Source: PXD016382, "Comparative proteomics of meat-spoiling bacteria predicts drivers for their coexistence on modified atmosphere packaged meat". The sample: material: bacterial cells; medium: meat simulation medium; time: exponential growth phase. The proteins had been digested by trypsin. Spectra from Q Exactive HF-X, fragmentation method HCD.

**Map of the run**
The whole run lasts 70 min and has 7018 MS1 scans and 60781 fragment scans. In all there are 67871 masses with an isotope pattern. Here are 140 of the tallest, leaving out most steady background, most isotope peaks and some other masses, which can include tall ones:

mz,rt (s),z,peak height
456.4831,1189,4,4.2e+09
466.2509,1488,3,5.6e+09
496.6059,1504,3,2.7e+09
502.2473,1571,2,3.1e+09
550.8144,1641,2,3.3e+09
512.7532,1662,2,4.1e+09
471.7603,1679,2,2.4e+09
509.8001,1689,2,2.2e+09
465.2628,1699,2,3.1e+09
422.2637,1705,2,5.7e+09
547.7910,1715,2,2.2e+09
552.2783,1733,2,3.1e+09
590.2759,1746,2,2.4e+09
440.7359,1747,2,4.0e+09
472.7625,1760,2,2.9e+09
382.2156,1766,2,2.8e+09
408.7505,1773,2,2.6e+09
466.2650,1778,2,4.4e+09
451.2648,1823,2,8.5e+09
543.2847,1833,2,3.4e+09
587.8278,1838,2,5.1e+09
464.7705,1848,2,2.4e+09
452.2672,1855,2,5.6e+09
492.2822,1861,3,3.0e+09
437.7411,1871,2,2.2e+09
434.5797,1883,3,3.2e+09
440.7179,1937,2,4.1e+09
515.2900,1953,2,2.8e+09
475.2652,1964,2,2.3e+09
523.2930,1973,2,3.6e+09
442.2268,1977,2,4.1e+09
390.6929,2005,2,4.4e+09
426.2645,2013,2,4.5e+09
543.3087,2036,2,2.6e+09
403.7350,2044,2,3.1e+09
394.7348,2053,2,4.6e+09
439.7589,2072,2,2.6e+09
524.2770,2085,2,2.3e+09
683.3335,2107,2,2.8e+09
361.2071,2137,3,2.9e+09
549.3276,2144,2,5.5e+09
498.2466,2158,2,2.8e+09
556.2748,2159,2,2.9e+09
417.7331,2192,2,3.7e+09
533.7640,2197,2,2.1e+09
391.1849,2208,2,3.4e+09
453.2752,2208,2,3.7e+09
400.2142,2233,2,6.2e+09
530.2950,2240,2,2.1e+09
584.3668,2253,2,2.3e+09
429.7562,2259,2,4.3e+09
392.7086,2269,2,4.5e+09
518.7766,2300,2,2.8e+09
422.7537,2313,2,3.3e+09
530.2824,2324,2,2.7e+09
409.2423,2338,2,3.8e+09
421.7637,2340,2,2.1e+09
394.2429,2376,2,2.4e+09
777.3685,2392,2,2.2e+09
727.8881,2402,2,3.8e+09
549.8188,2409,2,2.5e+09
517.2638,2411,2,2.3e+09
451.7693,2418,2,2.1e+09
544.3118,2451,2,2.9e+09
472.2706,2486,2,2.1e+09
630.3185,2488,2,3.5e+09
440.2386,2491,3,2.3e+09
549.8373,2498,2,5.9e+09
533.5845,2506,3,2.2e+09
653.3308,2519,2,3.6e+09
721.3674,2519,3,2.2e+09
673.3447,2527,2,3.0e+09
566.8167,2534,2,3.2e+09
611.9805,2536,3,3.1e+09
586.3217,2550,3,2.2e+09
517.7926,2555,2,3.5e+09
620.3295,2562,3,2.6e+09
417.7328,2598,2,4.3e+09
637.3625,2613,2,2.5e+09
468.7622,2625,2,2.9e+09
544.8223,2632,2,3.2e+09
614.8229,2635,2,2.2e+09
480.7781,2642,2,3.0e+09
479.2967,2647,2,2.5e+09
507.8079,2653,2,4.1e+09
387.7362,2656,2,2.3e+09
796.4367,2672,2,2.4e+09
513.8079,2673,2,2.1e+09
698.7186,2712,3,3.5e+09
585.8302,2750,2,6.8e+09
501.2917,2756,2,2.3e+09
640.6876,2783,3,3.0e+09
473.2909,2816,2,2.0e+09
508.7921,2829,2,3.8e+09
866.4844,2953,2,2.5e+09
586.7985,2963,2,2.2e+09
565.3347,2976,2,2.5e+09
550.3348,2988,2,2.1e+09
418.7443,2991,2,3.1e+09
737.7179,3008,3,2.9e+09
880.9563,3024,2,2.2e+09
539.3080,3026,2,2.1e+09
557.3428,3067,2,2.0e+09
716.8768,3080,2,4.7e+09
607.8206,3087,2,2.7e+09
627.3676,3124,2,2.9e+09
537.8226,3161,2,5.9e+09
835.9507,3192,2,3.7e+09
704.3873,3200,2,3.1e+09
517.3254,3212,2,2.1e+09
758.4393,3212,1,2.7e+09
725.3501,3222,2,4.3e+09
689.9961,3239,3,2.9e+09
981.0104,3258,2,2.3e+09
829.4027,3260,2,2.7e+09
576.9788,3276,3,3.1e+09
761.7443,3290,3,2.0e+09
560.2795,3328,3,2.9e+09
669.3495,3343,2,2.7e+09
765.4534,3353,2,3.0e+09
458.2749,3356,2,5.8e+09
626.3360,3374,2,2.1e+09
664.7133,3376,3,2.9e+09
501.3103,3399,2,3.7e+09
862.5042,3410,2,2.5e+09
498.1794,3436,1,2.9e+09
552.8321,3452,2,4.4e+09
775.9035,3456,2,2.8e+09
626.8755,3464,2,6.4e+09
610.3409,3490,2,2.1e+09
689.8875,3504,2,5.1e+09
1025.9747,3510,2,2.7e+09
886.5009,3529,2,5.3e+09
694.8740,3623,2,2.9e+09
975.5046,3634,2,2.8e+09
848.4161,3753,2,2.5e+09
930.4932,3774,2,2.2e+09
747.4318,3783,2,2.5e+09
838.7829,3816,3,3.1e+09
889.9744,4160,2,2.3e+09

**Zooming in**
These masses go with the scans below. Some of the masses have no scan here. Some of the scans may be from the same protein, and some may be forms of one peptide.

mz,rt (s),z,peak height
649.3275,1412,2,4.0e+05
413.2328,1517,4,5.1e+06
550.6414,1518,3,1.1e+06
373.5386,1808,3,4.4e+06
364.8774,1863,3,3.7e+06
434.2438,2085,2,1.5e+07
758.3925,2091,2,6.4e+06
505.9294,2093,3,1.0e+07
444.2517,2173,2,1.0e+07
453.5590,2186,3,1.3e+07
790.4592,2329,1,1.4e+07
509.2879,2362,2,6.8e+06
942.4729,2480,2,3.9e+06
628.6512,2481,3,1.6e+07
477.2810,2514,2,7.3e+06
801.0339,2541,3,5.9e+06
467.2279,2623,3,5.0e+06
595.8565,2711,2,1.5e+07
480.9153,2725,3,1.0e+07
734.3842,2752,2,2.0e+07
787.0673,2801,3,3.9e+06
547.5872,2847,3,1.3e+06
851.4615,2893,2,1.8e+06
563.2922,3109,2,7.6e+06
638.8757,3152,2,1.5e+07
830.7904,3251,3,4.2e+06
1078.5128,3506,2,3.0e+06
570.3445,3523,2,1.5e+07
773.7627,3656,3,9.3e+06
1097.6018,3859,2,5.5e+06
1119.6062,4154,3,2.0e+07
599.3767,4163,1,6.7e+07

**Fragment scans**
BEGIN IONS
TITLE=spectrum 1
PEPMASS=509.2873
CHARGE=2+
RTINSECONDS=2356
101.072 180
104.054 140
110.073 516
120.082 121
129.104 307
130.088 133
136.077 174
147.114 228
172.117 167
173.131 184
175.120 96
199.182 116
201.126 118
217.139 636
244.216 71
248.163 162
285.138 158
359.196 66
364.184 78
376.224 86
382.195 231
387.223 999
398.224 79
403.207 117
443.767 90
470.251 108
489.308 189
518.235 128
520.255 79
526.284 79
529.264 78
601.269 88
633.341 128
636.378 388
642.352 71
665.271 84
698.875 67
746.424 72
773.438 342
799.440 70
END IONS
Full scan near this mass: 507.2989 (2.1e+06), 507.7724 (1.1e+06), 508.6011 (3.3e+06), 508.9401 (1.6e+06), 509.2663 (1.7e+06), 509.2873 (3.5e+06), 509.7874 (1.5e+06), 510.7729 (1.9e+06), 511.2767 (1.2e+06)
Ranking:
  MIHFIQTK	99%
Protein: a variant or close relative of RNA-binding transcriptional accessory protein (KII88_06295, A0AB35FZN1)
Explained peaks: y(1) at 147.114, y(2) at 248.163, y(3) at 376.224, y(4) at 489.308, y(5) at 636.378, y(6) at 773.438, y(6)²⁺ at 387.223, y(7)²⁺ at 443.767, b(3) at 382.195, b(4) at 529.264, b(5) at 642.352, y(1)-H2O at 129.104, y(1)-NH3 at 130.088, y(3)-NH3 at 359.196, b(3)-H2O at 364.184, a(2) at 217.139, int HF at 285.138, int IHF at 398.224, int HFIQ at 526.284, imm(Q) at 101.072, imm(M) at 104.054, imm(H) at 110.073, imm(F) at 120.082

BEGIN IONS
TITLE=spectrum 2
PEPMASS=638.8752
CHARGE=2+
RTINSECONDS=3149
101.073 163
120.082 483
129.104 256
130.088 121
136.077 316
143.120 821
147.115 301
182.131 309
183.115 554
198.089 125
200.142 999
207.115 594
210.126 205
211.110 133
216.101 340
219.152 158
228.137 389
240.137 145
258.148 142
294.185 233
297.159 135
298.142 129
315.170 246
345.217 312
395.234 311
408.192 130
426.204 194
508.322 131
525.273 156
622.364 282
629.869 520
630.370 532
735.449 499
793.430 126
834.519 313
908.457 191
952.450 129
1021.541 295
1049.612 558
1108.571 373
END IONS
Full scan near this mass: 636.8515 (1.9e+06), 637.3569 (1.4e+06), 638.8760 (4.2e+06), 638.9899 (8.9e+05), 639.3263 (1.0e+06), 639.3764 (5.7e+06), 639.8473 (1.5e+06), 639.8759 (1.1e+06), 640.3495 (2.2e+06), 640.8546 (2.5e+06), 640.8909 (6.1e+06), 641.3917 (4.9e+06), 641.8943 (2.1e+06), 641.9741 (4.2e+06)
Ranking:
  QVSQVLNITFK	99%
Protein: RNA-binding transcriptional accessory protein (KII88_06295, A0AB35FZN1)
Explained peaks: y(1) at 147.115, y(2) at 294.185, y(3) at 395.234, y(4) at 508.322, y(5) at 622.364, y(6) at 735.449, y(7) at 834.519, y(9) at 1049.612, b(2) at 228.137, b(3) at 315.170, y(1)-H2O at 129.104, y(1)-NH3 at 130.088, b(2)-H2O at 210.126, b(2)-NH3 at 211.110, b(3)-H2O at 297.159, b(3)-NH3 at 298.142, b(4)-NH3 at 426.204, b(5)-NH3 at 525.273, a(1) at 101.073, a(2) at 200.142, prec-H2O²⁺ at 629.869, int SQ-H2O at 198.089, int SQ at 216.101, imm(F) at 120.082, prec-H2O²⁺ M+1 at 630.370

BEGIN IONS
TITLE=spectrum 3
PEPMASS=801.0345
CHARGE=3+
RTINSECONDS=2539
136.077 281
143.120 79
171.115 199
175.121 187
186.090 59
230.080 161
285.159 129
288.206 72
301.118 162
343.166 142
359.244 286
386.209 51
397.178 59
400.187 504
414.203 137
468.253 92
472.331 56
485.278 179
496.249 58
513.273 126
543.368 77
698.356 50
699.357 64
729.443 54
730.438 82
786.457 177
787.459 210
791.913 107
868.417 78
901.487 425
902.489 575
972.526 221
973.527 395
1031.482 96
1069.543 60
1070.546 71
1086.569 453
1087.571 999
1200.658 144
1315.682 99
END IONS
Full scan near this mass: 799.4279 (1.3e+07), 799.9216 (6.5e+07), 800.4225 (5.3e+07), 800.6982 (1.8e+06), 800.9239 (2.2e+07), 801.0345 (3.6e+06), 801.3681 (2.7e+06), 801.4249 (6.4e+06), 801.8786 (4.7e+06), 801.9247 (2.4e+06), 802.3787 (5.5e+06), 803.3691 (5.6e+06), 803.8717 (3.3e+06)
Ranking:
  EKDEQEVYGQYYDYNESIK as its M+1 isotope	60%
  anything else	40%
Protein: RNA-binding transcriptional accessory protein (KII88_06295, A0AB35FZN1), if the peptide is right
Explained peaks: y(7) at 868.417, y(8) at 1031.482, imm(Y) at 136.077

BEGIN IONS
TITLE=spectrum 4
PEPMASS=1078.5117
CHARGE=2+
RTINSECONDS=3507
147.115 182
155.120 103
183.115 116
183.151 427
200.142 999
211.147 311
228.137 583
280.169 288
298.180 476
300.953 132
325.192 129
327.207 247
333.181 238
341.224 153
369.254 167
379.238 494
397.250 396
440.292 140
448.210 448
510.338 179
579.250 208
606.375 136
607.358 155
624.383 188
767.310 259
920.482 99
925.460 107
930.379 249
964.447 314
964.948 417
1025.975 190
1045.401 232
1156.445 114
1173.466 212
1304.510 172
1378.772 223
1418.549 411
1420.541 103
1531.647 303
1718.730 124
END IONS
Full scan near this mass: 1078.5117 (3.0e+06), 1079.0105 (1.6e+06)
Ranking:
  NIPLSVINMQDYGMMN(deam)GEK as its M+1 isotope	45%
  anything else	55%
Protein: PTS sugar transporter subunit IIB (KII88_00235, A0AB35FWM1), if the peptide is right
Explained peaks: y(1) at 147.115, y(3) at 333.181, y(4) at 448.210, y(5) at 579.250, y(7) at 767.310, y(8) at 930.379, y(9) at 1045.401, y(10) at 1173.466, y(11) at 1304.510, y(12) at 1418.549, y(13) at 1531.647, y(17)²⁺ at 964.447, b(2) at 228.137, b(3) at 325.192, b(6) at 624.383, y(10)-NH3 at 1156.445, b(6)-H2O at 606.375, b(6)-NH3 at 607.358, a(2) at 200.142, int IP-CO at 183.151, int IP at 211.147, int PLS-H2O at 280.169, int PLS at 298.180, int VIN at 327.207, int PLSV at 397.250, int PLSVI at 510.338, y(17)²⁺ M+1 at 964.948

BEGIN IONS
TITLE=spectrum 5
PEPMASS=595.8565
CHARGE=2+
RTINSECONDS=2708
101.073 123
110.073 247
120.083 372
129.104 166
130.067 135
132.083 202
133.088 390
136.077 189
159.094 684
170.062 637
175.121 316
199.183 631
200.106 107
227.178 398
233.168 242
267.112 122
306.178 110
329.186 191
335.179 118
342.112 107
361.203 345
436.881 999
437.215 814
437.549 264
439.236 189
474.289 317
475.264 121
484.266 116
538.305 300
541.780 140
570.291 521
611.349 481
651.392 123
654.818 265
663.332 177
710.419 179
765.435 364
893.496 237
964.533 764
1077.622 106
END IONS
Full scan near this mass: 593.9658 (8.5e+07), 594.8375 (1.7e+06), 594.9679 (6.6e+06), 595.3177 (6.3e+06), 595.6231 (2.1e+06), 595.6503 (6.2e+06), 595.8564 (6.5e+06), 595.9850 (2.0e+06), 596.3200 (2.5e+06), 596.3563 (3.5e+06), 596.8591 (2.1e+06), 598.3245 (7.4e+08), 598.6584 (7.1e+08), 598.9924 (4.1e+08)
Ranking:
  ILAQNIVTYR	99%
Protein: RNA-binding transcriptional accessory protein (KII88_06295, A0AB35FZN1)
Explained peaks: y(1) at 175.121, y(3) at 439.236, y(4) at 538.305, y(5) at 651.392, y(6) at 765.435, y(7) at 893.496, y(8) at 964.533, y(9) at 1077.622, b(2) at 227.178, a(2) at 199.183, imm(Q) at 101.073, imm(Y) at 136.077

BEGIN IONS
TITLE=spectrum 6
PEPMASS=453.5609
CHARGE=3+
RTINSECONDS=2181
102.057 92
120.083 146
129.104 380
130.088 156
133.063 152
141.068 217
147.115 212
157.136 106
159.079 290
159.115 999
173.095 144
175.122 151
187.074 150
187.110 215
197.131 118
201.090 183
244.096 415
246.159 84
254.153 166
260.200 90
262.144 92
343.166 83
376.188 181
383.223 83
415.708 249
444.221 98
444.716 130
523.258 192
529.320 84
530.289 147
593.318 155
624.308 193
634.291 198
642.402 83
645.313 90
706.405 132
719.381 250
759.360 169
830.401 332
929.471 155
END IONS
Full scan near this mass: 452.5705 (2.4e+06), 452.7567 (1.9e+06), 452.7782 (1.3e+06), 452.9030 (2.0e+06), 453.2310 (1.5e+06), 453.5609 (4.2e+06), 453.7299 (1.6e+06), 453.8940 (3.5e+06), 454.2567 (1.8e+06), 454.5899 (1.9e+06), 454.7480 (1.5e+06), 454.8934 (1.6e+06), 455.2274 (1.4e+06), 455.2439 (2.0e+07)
Ranking:
  SVDQVANDFHAR	99%
Protein: tRNA pseudouridine synthase A (truA, A0AB35G0Q3)
Explained peaks: y(1) at 175.122, y(2) at 246.159, y(3) at 383.223, y(4) at 530.289, y(5) at 645.313, y(6) at 759.360, y(7) at 830.401, y(7)²⁺ at 415.708, y(8) at 929.471, b(2) at 187.110, a(2) at 159.115, int VDQ at 343.166, imm(F) at 120.083

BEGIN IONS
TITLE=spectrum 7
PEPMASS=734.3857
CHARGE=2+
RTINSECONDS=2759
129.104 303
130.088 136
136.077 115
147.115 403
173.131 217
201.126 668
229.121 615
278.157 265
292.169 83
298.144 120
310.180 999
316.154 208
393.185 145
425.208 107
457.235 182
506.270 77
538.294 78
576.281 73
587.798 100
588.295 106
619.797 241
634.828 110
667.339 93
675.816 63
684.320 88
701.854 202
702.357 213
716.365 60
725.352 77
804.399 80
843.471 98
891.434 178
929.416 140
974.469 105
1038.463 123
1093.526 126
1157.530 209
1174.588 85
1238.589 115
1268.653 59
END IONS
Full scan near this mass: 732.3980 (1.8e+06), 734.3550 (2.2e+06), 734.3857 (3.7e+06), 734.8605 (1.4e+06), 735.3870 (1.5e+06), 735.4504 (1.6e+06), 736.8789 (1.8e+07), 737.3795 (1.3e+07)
Ranking: unidentified

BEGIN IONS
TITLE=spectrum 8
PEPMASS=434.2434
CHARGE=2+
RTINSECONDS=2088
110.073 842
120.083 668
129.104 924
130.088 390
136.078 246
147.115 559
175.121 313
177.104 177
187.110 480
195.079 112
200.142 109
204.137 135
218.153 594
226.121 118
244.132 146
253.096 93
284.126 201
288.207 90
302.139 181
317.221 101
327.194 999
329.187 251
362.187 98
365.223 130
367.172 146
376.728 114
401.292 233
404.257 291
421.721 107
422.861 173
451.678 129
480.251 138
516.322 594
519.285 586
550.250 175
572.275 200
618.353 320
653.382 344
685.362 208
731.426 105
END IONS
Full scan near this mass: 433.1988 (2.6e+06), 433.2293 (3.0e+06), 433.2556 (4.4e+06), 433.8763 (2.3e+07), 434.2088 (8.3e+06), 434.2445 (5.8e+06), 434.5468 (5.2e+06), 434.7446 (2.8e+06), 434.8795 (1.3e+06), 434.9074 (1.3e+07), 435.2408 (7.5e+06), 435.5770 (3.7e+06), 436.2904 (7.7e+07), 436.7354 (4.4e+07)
Ranking:
  DVHDIIR	99%
Protein: tRNA pseudouridine synthase A (truA, A0AB35G0Q3)
Explained peaks: y(1) at 175.121, y(2) at 288.207, y(3) at 401.292, y(4) at 516.322, y(5) at 653.382, y(5)²⁺ at 327.194, y(6)²⁺ at 376.728, a(2) at 187.110, imm(H) at 110.073

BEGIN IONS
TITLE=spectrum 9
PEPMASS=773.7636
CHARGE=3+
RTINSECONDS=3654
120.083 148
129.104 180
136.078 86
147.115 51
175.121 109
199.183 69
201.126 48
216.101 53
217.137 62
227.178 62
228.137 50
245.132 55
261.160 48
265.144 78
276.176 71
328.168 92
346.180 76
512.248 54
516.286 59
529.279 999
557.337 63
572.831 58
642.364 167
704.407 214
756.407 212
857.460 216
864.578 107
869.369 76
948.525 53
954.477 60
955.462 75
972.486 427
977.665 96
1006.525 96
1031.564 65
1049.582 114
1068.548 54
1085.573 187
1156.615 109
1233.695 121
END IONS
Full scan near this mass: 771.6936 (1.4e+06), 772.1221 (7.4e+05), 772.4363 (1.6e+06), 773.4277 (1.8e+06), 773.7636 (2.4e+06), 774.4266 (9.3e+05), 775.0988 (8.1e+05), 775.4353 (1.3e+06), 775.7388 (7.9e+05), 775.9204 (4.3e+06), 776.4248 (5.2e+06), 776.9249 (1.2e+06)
Ranking: unknown

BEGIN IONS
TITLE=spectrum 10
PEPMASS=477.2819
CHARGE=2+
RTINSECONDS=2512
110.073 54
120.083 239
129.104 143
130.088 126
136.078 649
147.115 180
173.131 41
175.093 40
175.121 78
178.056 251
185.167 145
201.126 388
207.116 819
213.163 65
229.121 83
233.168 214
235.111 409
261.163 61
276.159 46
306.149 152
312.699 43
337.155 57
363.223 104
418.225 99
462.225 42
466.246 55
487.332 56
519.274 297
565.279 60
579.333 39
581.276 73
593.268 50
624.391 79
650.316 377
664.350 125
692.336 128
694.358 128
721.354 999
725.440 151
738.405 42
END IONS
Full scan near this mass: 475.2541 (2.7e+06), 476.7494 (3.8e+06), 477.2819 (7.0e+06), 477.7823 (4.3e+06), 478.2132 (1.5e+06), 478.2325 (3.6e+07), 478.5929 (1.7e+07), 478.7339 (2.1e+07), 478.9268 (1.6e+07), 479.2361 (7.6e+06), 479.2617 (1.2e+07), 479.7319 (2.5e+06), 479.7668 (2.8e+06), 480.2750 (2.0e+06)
Ranking:
  DLTHNLLK	99%
Protein: a variant or close relative of MarR family transcriptional regulator (KII88_02145, A0AB35FYE4)
Explained peaks: y(1) at 147.115, y(4) at 487.332, y(5) at 624.391, y(5)²⁺ at 312.699, y(6) at 725.440, y(6)²⁺ at 363.223, b(2) at 229.121, b(5) at 581.276, b(6) at 694.358, y(1)-H2O at 129.104, y(1)-NH3 at 130.088, a(2) at 201.126, int LTHN at 466.246, imm(H) at 110.073
Likely also present: AYAMTGWR (2+), giving y(1) at 175.121, b(2) at 235.111, b(3) at 306.149, y(3) at 418.225, y(4) at 519.274, y(5) at 650.316, y(6) at 721.354

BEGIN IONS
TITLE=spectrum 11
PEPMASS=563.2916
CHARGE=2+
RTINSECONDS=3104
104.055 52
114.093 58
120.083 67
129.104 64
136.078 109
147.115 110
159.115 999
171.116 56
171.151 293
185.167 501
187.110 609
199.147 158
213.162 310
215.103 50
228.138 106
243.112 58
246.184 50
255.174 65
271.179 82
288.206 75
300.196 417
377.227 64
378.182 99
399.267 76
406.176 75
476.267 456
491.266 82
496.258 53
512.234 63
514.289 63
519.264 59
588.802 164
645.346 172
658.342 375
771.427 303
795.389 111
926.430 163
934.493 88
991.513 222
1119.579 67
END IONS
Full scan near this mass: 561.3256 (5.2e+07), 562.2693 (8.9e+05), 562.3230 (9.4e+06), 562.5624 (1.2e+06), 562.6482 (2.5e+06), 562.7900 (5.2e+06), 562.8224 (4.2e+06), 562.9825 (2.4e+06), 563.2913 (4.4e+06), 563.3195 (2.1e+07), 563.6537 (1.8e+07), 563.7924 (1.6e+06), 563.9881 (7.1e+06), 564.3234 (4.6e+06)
Ranking:
  VVMGFDPGFR as its M+1 isotope	50%
  anything else	50%
Protein: RNA-binding transcriptional accessory protein (KII88_06295, A0AB35FZN1), if the peptide is right
Explained peaks: y(4) at 476.267, y(7) at 795.389, y(8) at 926.430, b(2) at 199.147, a(2) at 171.151, imm(M) at 104.055, imm(F) at 120.083

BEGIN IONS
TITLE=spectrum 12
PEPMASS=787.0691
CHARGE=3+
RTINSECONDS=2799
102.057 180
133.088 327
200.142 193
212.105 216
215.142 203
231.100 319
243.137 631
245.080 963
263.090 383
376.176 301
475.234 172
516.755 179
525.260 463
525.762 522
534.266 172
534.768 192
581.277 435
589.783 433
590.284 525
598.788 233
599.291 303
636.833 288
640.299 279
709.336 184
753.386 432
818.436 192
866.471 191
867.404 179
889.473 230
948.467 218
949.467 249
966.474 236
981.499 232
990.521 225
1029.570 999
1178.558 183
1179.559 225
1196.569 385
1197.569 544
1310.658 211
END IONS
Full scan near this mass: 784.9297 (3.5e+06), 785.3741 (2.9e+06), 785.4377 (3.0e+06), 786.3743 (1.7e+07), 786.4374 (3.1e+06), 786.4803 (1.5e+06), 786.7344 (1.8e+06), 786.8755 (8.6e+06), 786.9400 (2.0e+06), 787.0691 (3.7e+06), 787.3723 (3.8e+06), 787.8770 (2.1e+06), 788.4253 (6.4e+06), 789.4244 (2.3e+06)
Ranking: no peptide assigned

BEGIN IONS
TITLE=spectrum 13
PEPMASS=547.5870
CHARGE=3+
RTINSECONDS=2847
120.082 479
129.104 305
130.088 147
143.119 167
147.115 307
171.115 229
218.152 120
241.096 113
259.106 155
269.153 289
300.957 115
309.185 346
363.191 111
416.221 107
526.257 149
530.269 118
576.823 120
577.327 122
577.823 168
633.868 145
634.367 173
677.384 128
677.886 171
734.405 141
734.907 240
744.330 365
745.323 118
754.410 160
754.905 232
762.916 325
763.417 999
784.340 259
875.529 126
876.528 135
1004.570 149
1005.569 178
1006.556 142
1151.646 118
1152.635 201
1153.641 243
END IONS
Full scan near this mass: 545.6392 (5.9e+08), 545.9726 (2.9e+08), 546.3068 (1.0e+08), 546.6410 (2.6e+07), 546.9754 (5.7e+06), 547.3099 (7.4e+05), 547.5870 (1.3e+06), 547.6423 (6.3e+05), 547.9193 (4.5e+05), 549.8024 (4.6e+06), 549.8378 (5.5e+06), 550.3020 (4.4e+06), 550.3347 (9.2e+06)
Ranking:
  DMHTIDAISMYSEK	90%
Protein: MarR family transcriptional regulator (KII88_02145, A0AB35FYE4)
Explained peaks: y(1) at 147.115, y(3) at 363.191, y(4) at 526.257, y(6) at 744.330, b(7) at 784.340, y(1)-H2O at 129.104, y(1)-NH3 at 130.088

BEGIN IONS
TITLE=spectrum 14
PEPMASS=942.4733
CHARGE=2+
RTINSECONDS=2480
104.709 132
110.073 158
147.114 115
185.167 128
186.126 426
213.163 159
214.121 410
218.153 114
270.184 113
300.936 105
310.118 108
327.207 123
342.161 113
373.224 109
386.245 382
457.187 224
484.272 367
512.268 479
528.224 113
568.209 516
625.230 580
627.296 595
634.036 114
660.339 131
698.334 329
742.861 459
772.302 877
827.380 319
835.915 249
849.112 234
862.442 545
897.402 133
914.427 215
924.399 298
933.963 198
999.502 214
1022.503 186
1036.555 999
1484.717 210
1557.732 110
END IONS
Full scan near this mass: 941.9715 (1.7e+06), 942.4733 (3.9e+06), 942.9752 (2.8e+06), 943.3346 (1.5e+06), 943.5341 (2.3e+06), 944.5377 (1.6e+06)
Ranking:
  NVLDNTDIHPESYPAAK	90%
Protein: RNA-binding transcriptional accessory protein (KII88_06295, A0AB35FZN1)
Explained peaks: y(1) at 147.114, y(2) at 218.153, y(4) at 386.245, y(8) at 862.442, y(9) at 999.502, y(14) at 1557.732, y(15)²⁺ at 835.915, b(2) at 214.121, b(3) at 327.207, b(9) at 1022.503, a(2) at 186.126, prec-NH3²⁺ at 933.963, imm(H) at 110.073

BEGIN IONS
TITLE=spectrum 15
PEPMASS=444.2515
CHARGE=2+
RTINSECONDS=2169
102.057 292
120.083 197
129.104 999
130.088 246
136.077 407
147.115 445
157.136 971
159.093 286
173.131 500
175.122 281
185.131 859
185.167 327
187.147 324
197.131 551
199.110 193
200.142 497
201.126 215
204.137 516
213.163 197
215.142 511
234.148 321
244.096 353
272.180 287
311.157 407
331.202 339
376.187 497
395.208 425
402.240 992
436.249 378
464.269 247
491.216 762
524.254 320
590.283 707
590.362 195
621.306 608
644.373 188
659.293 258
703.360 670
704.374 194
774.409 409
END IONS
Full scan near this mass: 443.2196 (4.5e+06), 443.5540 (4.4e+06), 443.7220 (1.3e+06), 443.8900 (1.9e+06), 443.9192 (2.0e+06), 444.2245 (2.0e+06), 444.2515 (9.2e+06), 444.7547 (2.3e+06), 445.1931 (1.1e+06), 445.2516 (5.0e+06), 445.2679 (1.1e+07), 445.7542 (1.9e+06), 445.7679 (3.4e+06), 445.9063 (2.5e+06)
Ranking:
  LAIVDGN(deam)GK	98%
Protein: RNA-binding transcriptional accessory protein (KII88_06295, A0AB35FZN1)
Explained peaks: y(1) at 147.115, y(2) at 204.137, y(4) at 376.187, y(5) at 491.216, y(6) at 590.283, y(8) at 774.409, b(2) at 185.131, y(1)-H2O at 129.104, y(1)-NH3 at 130.088, a(2) at 157.136

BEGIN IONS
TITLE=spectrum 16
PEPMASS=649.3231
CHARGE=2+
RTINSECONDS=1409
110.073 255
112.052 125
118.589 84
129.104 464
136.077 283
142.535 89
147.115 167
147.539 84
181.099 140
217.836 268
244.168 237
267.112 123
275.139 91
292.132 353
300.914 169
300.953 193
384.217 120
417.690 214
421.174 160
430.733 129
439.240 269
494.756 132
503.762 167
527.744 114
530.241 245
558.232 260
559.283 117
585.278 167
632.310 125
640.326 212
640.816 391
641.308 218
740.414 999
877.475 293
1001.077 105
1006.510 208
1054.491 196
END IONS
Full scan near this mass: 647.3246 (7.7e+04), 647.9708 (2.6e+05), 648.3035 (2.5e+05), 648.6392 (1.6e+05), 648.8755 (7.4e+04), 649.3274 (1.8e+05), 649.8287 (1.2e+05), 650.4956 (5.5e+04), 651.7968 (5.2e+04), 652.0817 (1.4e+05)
Ranking: no confident match

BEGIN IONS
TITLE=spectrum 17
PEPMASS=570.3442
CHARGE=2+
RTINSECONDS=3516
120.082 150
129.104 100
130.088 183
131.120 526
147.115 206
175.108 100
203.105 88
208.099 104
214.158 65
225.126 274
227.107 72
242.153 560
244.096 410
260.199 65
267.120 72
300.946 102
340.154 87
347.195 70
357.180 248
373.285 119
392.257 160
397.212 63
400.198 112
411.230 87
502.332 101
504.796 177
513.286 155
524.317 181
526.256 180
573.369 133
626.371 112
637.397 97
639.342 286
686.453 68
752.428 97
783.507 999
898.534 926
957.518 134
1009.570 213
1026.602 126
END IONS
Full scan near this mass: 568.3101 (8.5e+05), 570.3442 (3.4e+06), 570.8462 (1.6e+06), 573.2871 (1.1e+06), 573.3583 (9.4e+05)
Ranking:
  IQDPLAELIK	99%
Protein: RNA-binding transcriptional accessory protein (KII88_06295, A0AB35FZN1)
Explained peaks: y(1) at 147.115, y(2) at 260.199, y(3) at 373.285, y(4) at 502.332, y(5) at 573.369, y(6) at 686.453, y(7) at 783.507, y(7)²⁺ at 392.257, y(8) at 898.534, y(9) at 1026.602, b(2) at 242.153, b(3) at 357.180, y(1)-H2O at 129.104, y(1)-NH3 at 130.088, y(9)-NH3 at 1009.570, y(9)-H2O²⁺ at 504.796, b(2)-NH3 at 225.126, b(3)-NH3 at 340.154, a(2) at 214.158, int QD at 244.096, int DPLA at 397.212, int PLAE at 411.230, int PLAEL at 524.317, int PLAELI at 637.397

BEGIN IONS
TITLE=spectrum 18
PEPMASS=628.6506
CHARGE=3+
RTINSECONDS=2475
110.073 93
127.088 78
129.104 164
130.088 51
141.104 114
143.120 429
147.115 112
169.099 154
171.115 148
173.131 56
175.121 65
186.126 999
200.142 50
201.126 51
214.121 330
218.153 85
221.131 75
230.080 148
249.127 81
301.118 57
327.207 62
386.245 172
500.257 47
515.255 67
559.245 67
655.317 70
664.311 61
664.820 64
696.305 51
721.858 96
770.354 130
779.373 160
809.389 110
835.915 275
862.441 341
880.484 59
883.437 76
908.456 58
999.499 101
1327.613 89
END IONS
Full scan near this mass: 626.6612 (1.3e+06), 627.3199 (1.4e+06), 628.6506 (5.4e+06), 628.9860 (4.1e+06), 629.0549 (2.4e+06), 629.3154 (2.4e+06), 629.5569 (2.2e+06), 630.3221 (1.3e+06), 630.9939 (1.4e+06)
Same neutral mass as scan 14, in a different charge state and at about the same time. Shared peaks include that scan's b(2), b(3), y(1), y(2), y(4), y(8), y(9) and y(15)²⁺.
Ranking:
  NVLDNTDIHPESYPAAK	99%
Protein: RNA-binding transcriptional accessory protein (KII88_06295, A0AB35FZN1)
Explained peaks: y(1) at 147.115, y(2) at 218.153, y(4) at 386.245, y(8) at 862.441, y(9) at 999.499, y(9)²⁺ at 500.257, y(13)²⁺ at 721.858, y(14)²⁺ at 779.373, y(15)²⁺ at 835.915, b(2) at 214.121, b(3) at 327.207, y(1)-H2O at 129.104, y(1)-NH3 at 130.088, y(2)-H2O at 200.142, y(2)-NH3 at 201.126, a(2) at 186.126, int PA-CO at 141.104, int PA at 169.099, int DN at 230.080, imm(H) at 110.073

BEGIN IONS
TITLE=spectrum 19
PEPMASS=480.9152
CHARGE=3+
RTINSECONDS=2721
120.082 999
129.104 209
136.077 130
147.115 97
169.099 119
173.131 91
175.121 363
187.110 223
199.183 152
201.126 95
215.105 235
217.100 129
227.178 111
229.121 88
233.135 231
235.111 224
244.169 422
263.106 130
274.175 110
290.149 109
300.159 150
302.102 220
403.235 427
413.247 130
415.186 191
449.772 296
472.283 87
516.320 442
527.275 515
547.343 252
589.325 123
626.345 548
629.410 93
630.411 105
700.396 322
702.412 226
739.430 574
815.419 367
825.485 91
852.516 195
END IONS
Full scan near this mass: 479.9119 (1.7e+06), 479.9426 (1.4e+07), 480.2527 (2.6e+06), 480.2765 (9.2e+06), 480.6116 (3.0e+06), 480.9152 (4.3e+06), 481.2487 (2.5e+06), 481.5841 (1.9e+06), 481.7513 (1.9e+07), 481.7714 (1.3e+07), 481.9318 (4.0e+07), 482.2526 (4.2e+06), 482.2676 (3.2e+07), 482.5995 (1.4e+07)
Ranking:
  VSTQDFTDPFKR	90%
Protein: tRNA pseudouridine synthase A (truA, A0AB35G0Q3)
Explained peaks: y(1) at 175.121, y(4) at 547.343, y(4)²⁺ at 274.175, b(2) at 187.110, b(2)-H2O at 169.099, imm(F) at 120.082

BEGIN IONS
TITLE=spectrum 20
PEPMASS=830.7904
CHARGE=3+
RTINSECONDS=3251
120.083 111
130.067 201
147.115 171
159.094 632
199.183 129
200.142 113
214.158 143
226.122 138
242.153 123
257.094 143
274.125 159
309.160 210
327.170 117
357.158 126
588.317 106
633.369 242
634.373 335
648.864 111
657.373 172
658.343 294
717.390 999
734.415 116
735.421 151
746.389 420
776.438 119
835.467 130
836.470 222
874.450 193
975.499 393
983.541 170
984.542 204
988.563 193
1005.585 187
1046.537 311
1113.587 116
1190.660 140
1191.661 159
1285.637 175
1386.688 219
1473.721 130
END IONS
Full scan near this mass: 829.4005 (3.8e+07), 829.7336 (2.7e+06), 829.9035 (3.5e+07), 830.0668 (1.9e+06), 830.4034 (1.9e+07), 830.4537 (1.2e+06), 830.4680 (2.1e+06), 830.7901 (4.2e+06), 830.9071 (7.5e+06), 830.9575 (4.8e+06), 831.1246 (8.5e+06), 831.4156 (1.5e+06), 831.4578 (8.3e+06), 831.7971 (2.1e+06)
Ranking:
  QLLELAHVTPQTLATQSANDALR	90%
Protein: RNA-binding transcriptional accessory protein (KII88_06295, A0AB35FZN1)
Explained peaks: y(5) at 588.317, y(7) at 746.389, y(8) at 874.450, y(9) at 975.499, y(10) at 1046.537, b(2) at 242.153, b(9) at 1005.585, b(9)-NH3 at 988.563, b(12)-H2O²⁺ at 657.373, a(2) at 214.158, int TPQ-H2O at 309.160, int TPQ at 327.170

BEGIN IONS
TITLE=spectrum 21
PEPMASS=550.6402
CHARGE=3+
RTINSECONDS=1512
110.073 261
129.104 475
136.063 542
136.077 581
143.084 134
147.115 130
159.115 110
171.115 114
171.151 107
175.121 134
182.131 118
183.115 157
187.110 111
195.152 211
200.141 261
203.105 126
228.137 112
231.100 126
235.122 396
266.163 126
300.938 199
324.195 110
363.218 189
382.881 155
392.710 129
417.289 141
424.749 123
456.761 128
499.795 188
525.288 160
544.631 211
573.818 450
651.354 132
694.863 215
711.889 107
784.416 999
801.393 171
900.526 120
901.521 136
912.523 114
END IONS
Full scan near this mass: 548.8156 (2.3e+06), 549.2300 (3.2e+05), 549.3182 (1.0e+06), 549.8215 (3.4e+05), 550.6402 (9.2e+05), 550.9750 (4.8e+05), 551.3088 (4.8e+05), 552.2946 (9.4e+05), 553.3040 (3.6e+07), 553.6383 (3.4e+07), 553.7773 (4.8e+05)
Ranking:
  QVIYPHKPANAQQR	90%
Protein: RNA-binding transcriptional accessory protein (KII88_06295, A0AB35FZN1)
Explained peaks: y(1) at 175.121, y(7) at 784.416, y(7)²⁺ at 392.710, y(8) at 912.523, y(8)²⁺ at 456.761, y(9)²⁺ at 525.288, y(10)²⁺ at 573.818, y(12)²⁺ at 711.889, b(2) at 228.137, b(3)-NH3 at 324.195, b(7)-H2O²⁺ at 424.749, a(2) at 200.141, prec-H2O³⁺ at 544.631, int PH at 235.122, int HK at 266.163, int PHK at 363.218, imm(H) at 110.073, imm(Y) at 136.077

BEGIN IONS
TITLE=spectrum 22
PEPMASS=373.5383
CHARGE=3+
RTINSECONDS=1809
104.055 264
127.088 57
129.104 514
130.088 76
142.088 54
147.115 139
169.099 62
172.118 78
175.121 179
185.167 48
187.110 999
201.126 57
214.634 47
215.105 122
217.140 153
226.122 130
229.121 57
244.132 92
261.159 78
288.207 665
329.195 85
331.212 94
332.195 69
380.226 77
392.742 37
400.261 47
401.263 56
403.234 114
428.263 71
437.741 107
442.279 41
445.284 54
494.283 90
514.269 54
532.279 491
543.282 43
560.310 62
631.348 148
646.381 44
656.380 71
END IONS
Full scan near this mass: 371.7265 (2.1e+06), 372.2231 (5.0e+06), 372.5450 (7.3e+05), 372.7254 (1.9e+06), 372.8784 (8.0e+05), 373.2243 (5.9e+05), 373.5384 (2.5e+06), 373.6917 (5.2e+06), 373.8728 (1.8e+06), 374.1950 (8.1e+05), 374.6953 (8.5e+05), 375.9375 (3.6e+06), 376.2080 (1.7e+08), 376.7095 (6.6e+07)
Ranking:
  MLDKADIANK	99%
Protein: RNA-binding transcriptional accessory protein (KII88_06295, A0AB35FZN1)
Explained peaks: y(1) at 147.115, y(2) at 261.159, y(3) at 332.195, y(4) at 445.284, y(5) at 560.310, y(6) at 631.348, y(7)²⁺ at 380.226, y(8)²⁺ at 437.741, y(9)²⁺ at 494.283, y(1)-H2O at 129.104, y(1)-NH3 at 130.088, y(2)-NH3 at 244.132, y(4)-NH3²⁺ at 214.634, y(5)-NH3 at 543.282, a(2) at 217.140, imm(M) at 104.055

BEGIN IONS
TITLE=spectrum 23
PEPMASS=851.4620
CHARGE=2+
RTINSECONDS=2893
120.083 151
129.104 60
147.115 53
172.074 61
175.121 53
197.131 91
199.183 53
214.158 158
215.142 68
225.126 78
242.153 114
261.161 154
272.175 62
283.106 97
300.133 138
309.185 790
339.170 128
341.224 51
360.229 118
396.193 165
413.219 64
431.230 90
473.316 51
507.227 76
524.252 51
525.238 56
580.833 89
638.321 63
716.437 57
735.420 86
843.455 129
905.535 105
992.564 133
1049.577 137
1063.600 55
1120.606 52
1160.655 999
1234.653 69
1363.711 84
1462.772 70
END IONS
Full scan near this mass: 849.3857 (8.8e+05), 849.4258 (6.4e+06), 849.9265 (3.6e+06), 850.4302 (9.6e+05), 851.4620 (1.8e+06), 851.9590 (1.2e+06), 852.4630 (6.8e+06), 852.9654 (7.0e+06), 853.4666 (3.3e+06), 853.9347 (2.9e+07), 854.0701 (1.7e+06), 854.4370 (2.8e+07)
Ranking:
  ELNGQPASGLGYQVLR	90%
Protein: RNA-binding transcriptional accessory protein (KII88_06295, A0AB35FZN1)
Explained peaks: y(1) at 175.121, y(6) at 735.420, y(8) at 905.535, y(9) at 992.564, y(10) at 1063.600, y(11) at 1160.655, y(11)²⁺ at 580.833, b(2)-H2O at 225.126, b(3)-H2O at 339.170, b(4)-H2O at 396.193, b(5)-H2O at 524.252, b(5)-NH3 at 525.238, a(2) at 215.142, int NG at 172.074, int NGQ at 300.133, int QVL at 341.224, int LNGQ at 413.219

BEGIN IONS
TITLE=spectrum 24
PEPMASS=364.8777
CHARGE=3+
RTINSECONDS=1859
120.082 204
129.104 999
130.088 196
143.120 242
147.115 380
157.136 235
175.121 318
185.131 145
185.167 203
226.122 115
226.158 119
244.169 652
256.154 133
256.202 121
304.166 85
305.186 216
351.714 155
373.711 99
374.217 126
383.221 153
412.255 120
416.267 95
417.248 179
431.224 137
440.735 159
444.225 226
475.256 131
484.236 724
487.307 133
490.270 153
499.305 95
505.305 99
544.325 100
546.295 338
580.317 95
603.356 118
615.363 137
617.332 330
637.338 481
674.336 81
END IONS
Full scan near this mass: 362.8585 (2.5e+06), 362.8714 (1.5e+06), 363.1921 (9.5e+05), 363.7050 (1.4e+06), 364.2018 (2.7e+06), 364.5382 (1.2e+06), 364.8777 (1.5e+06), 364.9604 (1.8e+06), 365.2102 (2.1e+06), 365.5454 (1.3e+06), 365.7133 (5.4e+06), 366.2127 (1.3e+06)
Ranking:
  LVDKGYIER	99%
Protein: MarR family transcriptional regulator (KII88_02145, A0AB35FYE4)
Explained peaks: y(1) at 175.121, y(2) at 304.166, y(3) at 417.248, y(4) at 580.317, y(5) at 637.338, y(6)²⁺ at 383.221, y(7)²⁺ at 440.735, y(8)²⁺ at 490.270, y(6)-H2O²⁺ at 374.217, a(2) at 185.167

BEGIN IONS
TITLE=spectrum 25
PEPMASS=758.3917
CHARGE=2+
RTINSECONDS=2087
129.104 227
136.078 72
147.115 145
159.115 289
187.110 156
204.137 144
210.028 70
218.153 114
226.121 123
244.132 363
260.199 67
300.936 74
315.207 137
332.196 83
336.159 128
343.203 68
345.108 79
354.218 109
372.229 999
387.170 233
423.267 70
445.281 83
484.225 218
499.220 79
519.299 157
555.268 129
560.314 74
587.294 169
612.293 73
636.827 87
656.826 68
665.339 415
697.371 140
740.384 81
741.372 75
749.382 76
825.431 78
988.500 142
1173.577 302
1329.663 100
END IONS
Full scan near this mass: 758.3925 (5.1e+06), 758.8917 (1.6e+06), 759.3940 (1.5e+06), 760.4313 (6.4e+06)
Ranking:
  SVGVGQYQHDLNAK	99%
Protein: RNA-binding transcriptional accessory protein (KII88_06295, A0AB35FZN1)
Explained peaks: y(1) at 147.115, y(2) at 218.153, y(3) at 332.196, y(4) at 445.281, y(5) at 560.314, y(6) at 697.371, y(7) at 825.431, y(8) at 988.500, y(10) at 1173.577, y(10)²⁺ at 587.294, y(11)²⁺ at 636.827, y(12) at 1329.663, y(12)²⁺ at 665.339, b(2) at 187.110, b(3) at 244.132, b(4) at 343.203, y(1)-H2O at 129.104, y(12)-NH3²⁺ at 656.826, b(3)-H2O at 226.121, a(2) at 159.115, a(4) at 315.207, prec-H2O²⁺ at 749.382, imm(Y) at 136.078

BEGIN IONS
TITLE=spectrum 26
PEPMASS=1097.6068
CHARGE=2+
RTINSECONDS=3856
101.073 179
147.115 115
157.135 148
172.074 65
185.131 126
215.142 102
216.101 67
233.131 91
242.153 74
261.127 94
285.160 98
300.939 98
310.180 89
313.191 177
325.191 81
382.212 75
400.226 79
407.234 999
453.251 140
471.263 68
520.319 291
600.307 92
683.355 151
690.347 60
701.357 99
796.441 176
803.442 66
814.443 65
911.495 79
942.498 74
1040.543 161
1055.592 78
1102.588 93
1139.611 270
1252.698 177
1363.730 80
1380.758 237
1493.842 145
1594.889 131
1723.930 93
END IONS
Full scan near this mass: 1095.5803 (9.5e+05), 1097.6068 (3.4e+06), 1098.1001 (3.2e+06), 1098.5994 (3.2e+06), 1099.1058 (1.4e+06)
Ranking:
  AIQSAETLQIVEDLYLPYK	90%
Protein: RNA-binding transcriptional accessory protein (KII88_06295, A0AB35FZN1)
Explained peaks: y(1) at 147.115, y(2) at 310.180, y(3) at 407.234, y(4) at 520.319, y(7) at 911.495, y(8) at 1040.543, y(9) at 1139.611, y(10) at 1252.698, y(11) at 1380.758, y(12) at 1493.842, y(13) at 1594.889, y(14) at 1723.930, b(2) at 185.131, b(3) at 313.191, b(4) at 400.226, b(5) at 471.263, b(6) at 600.307, b(7) at 701.357, b(8) at 814.443, b(9) at 942.498, b(10) at 1055.592, y(11)-NH3 at 1363.730, b(4)-H2O at 382.212, b(5)-H2O at 453.251, a(2) at 157.135, int TL at 215.142, int QS at 216.101, int PY-CO at 233.131, int IQ at 242.153, int PY at 261.127, imm(Q) at 101.073

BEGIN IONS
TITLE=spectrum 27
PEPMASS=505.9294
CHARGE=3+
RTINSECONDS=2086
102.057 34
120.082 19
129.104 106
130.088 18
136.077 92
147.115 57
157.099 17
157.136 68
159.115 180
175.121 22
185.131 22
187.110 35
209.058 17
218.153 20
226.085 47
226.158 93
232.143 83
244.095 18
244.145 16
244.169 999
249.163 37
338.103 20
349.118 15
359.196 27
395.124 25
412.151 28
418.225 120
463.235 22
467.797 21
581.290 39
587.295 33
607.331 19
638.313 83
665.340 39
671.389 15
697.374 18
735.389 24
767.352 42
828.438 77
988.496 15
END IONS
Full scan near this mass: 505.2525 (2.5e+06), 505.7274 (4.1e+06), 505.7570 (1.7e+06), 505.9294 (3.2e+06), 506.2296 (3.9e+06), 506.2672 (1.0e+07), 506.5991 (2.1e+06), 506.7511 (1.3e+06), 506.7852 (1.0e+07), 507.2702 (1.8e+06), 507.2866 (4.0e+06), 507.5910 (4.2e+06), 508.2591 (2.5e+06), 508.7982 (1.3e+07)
Same neutral mass as scan 25, in a different charge state and at about the same time. The peaks in common include scan 25's b(2), y(1), y(2), y(6), y(8), y(10)²⁺ and y(12)²⁺.
Ranking:
  SVGVGQYQHDLNAK	90%
Protein: RNA-binding transcriptional accessory protein (KII88_06295, A0AB35FZN1)
Explained peaks: y(1) at 147.115, y(2) at 218.153, y(6) at 697.374, y(8) at 988.496, y(10)²⁺ at 587.295, y(12)²⁺ at 665.340, b(2) at 187.110, y(1)-H2O at 129.104, y(1)-NH3 at 130.088, a(2) at 159.115, imm(Y) at 136.077
Likely also present: ENEGYWGR (2+), giving y(1) at 175.121, y(2) at 232.143, b(2) at 244.095, y(3) at 418.225, y(4) at 581.290, y(5) at 638.313, y(6) at 767.352

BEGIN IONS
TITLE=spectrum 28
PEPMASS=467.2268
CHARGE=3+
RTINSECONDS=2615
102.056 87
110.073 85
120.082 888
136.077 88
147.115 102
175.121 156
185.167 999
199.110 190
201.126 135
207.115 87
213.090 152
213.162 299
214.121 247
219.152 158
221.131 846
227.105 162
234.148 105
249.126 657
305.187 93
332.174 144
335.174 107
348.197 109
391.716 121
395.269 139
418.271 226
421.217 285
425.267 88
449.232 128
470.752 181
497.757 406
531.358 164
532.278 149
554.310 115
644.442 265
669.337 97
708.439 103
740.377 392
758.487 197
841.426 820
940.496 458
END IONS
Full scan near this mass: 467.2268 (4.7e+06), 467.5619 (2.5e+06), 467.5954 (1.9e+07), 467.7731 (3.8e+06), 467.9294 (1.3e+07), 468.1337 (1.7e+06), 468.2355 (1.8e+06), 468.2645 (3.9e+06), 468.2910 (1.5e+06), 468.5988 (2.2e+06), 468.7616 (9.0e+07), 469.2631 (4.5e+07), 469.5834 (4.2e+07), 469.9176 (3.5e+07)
Ranking:
  EEFPDLHVEER	99%
Protein: RNA-binding transcriptional accessory protein (KII88_06295, A0AB35FZN1)
Explained peaks: y(1) at 175.121, y(4) at 532.278, y(5) at 669.337, y(5)²⁺ at 335.174, y(6)²⁺ at 391.716, y(7)²⁺ at 449.232, y(8)²⁺ at 497.757, y(8)³⁺ at 332.174, a(1) at 102.056, imm(H) at 110.073, imm(F) at 120.082
Likely also present: LVTFVTGEEHIR (3+), giving b(2) at 213.162, y(3) at 425.267, y(4) at 554.310, y(6) at 740.377, y(7) at 841.426, y(8) at 940.496

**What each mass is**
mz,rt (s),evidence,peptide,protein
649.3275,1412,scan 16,unassigned,-
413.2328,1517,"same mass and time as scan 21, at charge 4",QVIYPHKPANAQQR,RNA-binding transcriptional accessory protein (A0AB35FZN1)
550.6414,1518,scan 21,QVIYPHKPANAQQR,RNA-binding transcriptional accessory protein (A0AB35FZN1)
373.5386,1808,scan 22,MLDKADIANK,RNA-binding transcriptional accessory protein (A0AB35FZN1)
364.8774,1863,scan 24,LVDKGYIER,MarR family transcriptional regulator (A0AB35FYE4)
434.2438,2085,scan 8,DVHDIIR,truA
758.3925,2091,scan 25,SVGVGQYQHDLNAK,RNA-binding transcriptional accessory protein (A0AB35FZN1)
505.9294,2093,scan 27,SVGVGQYQHDLNAK,RNA-binding transcriptional accessory protein (A0AB35FZN1)
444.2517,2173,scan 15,LAIVDGN(deam)GK,RNA-binding transcriptional accessory protein (A0AB35FZN1)
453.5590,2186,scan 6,SVDQVANDFHAR,truA
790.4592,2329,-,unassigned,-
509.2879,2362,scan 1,MIHFIQTK,a variant or close relative of RNA-binding transcriptional accessory protein (A0AB35FZN1)
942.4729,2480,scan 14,NVLDNTDIHPESYPAAK,RNA-binding transcriptional accessory protein (A0AB35FZN1)
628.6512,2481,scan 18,NVLDNTDIHPESYPAAK,RNA-binding transcriptional accessory protein (A0AB35FZN1)
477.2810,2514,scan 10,DLTHNLLK,a variant or close relative of MarR family transcriptional regulator (A0AB35FYE4)
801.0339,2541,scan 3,EKDEQEVYGQYYDYNESIK as its M+1 isotope (uncertain),"RNA-binding transcriptional accessory protein (A0AB35FZN1), if the peptide is right"
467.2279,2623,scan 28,EEFPDLHVEER,RNA-binding transcriptional accessory protein (A0AB35FZN1)
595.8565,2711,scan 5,ILAQNIVTYR,RNA-binding transcriptional accessory protein (A0AB35FZN1)
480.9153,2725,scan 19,VSTQDFTDPFKR,truA
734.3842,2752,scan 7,unassigned,-
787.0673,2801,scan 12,unassigned,-
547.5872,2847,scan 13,DMHTIDAISMYSEK,MarR family transcriptional regulator (A0AB35FYE4)
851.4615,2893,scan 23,ELNGQPASGLGYQVLR,RNA-binding transcriptional accessory protein (A0AB35FZN1)
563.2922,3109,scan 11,VVMGFDPGFR as its M+1 isotope (uncertain),"RNA-binding transcriptional accessory protein (A0AB35FZN1), if the peptide is right"
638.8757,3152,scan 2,QVSQVLNITFK,RNA-binding transcriptional accessory protein (A0AB35FZN1)
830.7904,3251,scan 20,QLLELAHVTPQTLATQSANDALR,RNA-binding transcriptional accessory protein (A0AB35FZN1)
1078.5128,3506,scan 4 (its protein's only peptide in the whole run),NIPLSVINMQDYGMMN(deam)GEK as its M+1 isotope (only a guess),"PTS sugar transporter subunit IIB (A0AB35FWM1), if the peptide is right (rests on one peptide)"
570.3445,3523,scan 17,IQDPLAELIK,RNA-binding transcriptional accessory protein (A0AB35FZN1)
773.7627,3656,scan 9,unassigned,-
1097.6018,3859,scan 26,AIQSAETLQIVEDLYLPYK,RNA-binding transcriptional accessory protein (A0AB35FZN1)
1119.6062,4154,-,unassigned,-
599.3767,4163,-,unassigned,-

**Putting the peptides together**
- Scans 1, 2, 5, 14, 15, 17, 18, 20, 21, 22, 23, 25, 26, 27 and 28: 13 peptides of RNA-binding transcriptional accessory protein (KII88_06295, A0AB35FZN1) or of its close relatives. Scans 3 and 11 may belong here too.
- Scans 6, 8 and 19: 3 peptides of tRNA pseudouridine synthase A (truA, A0AB35G0Q3). These scans cover residues 99-110, 122-133 and 222-228 of its 255 residues.
- Scans 10, 13 and 24: 3 peptides of MarR family transcriptional regulator (KII88_02145, A0AB35FYE4) or of its close relatives.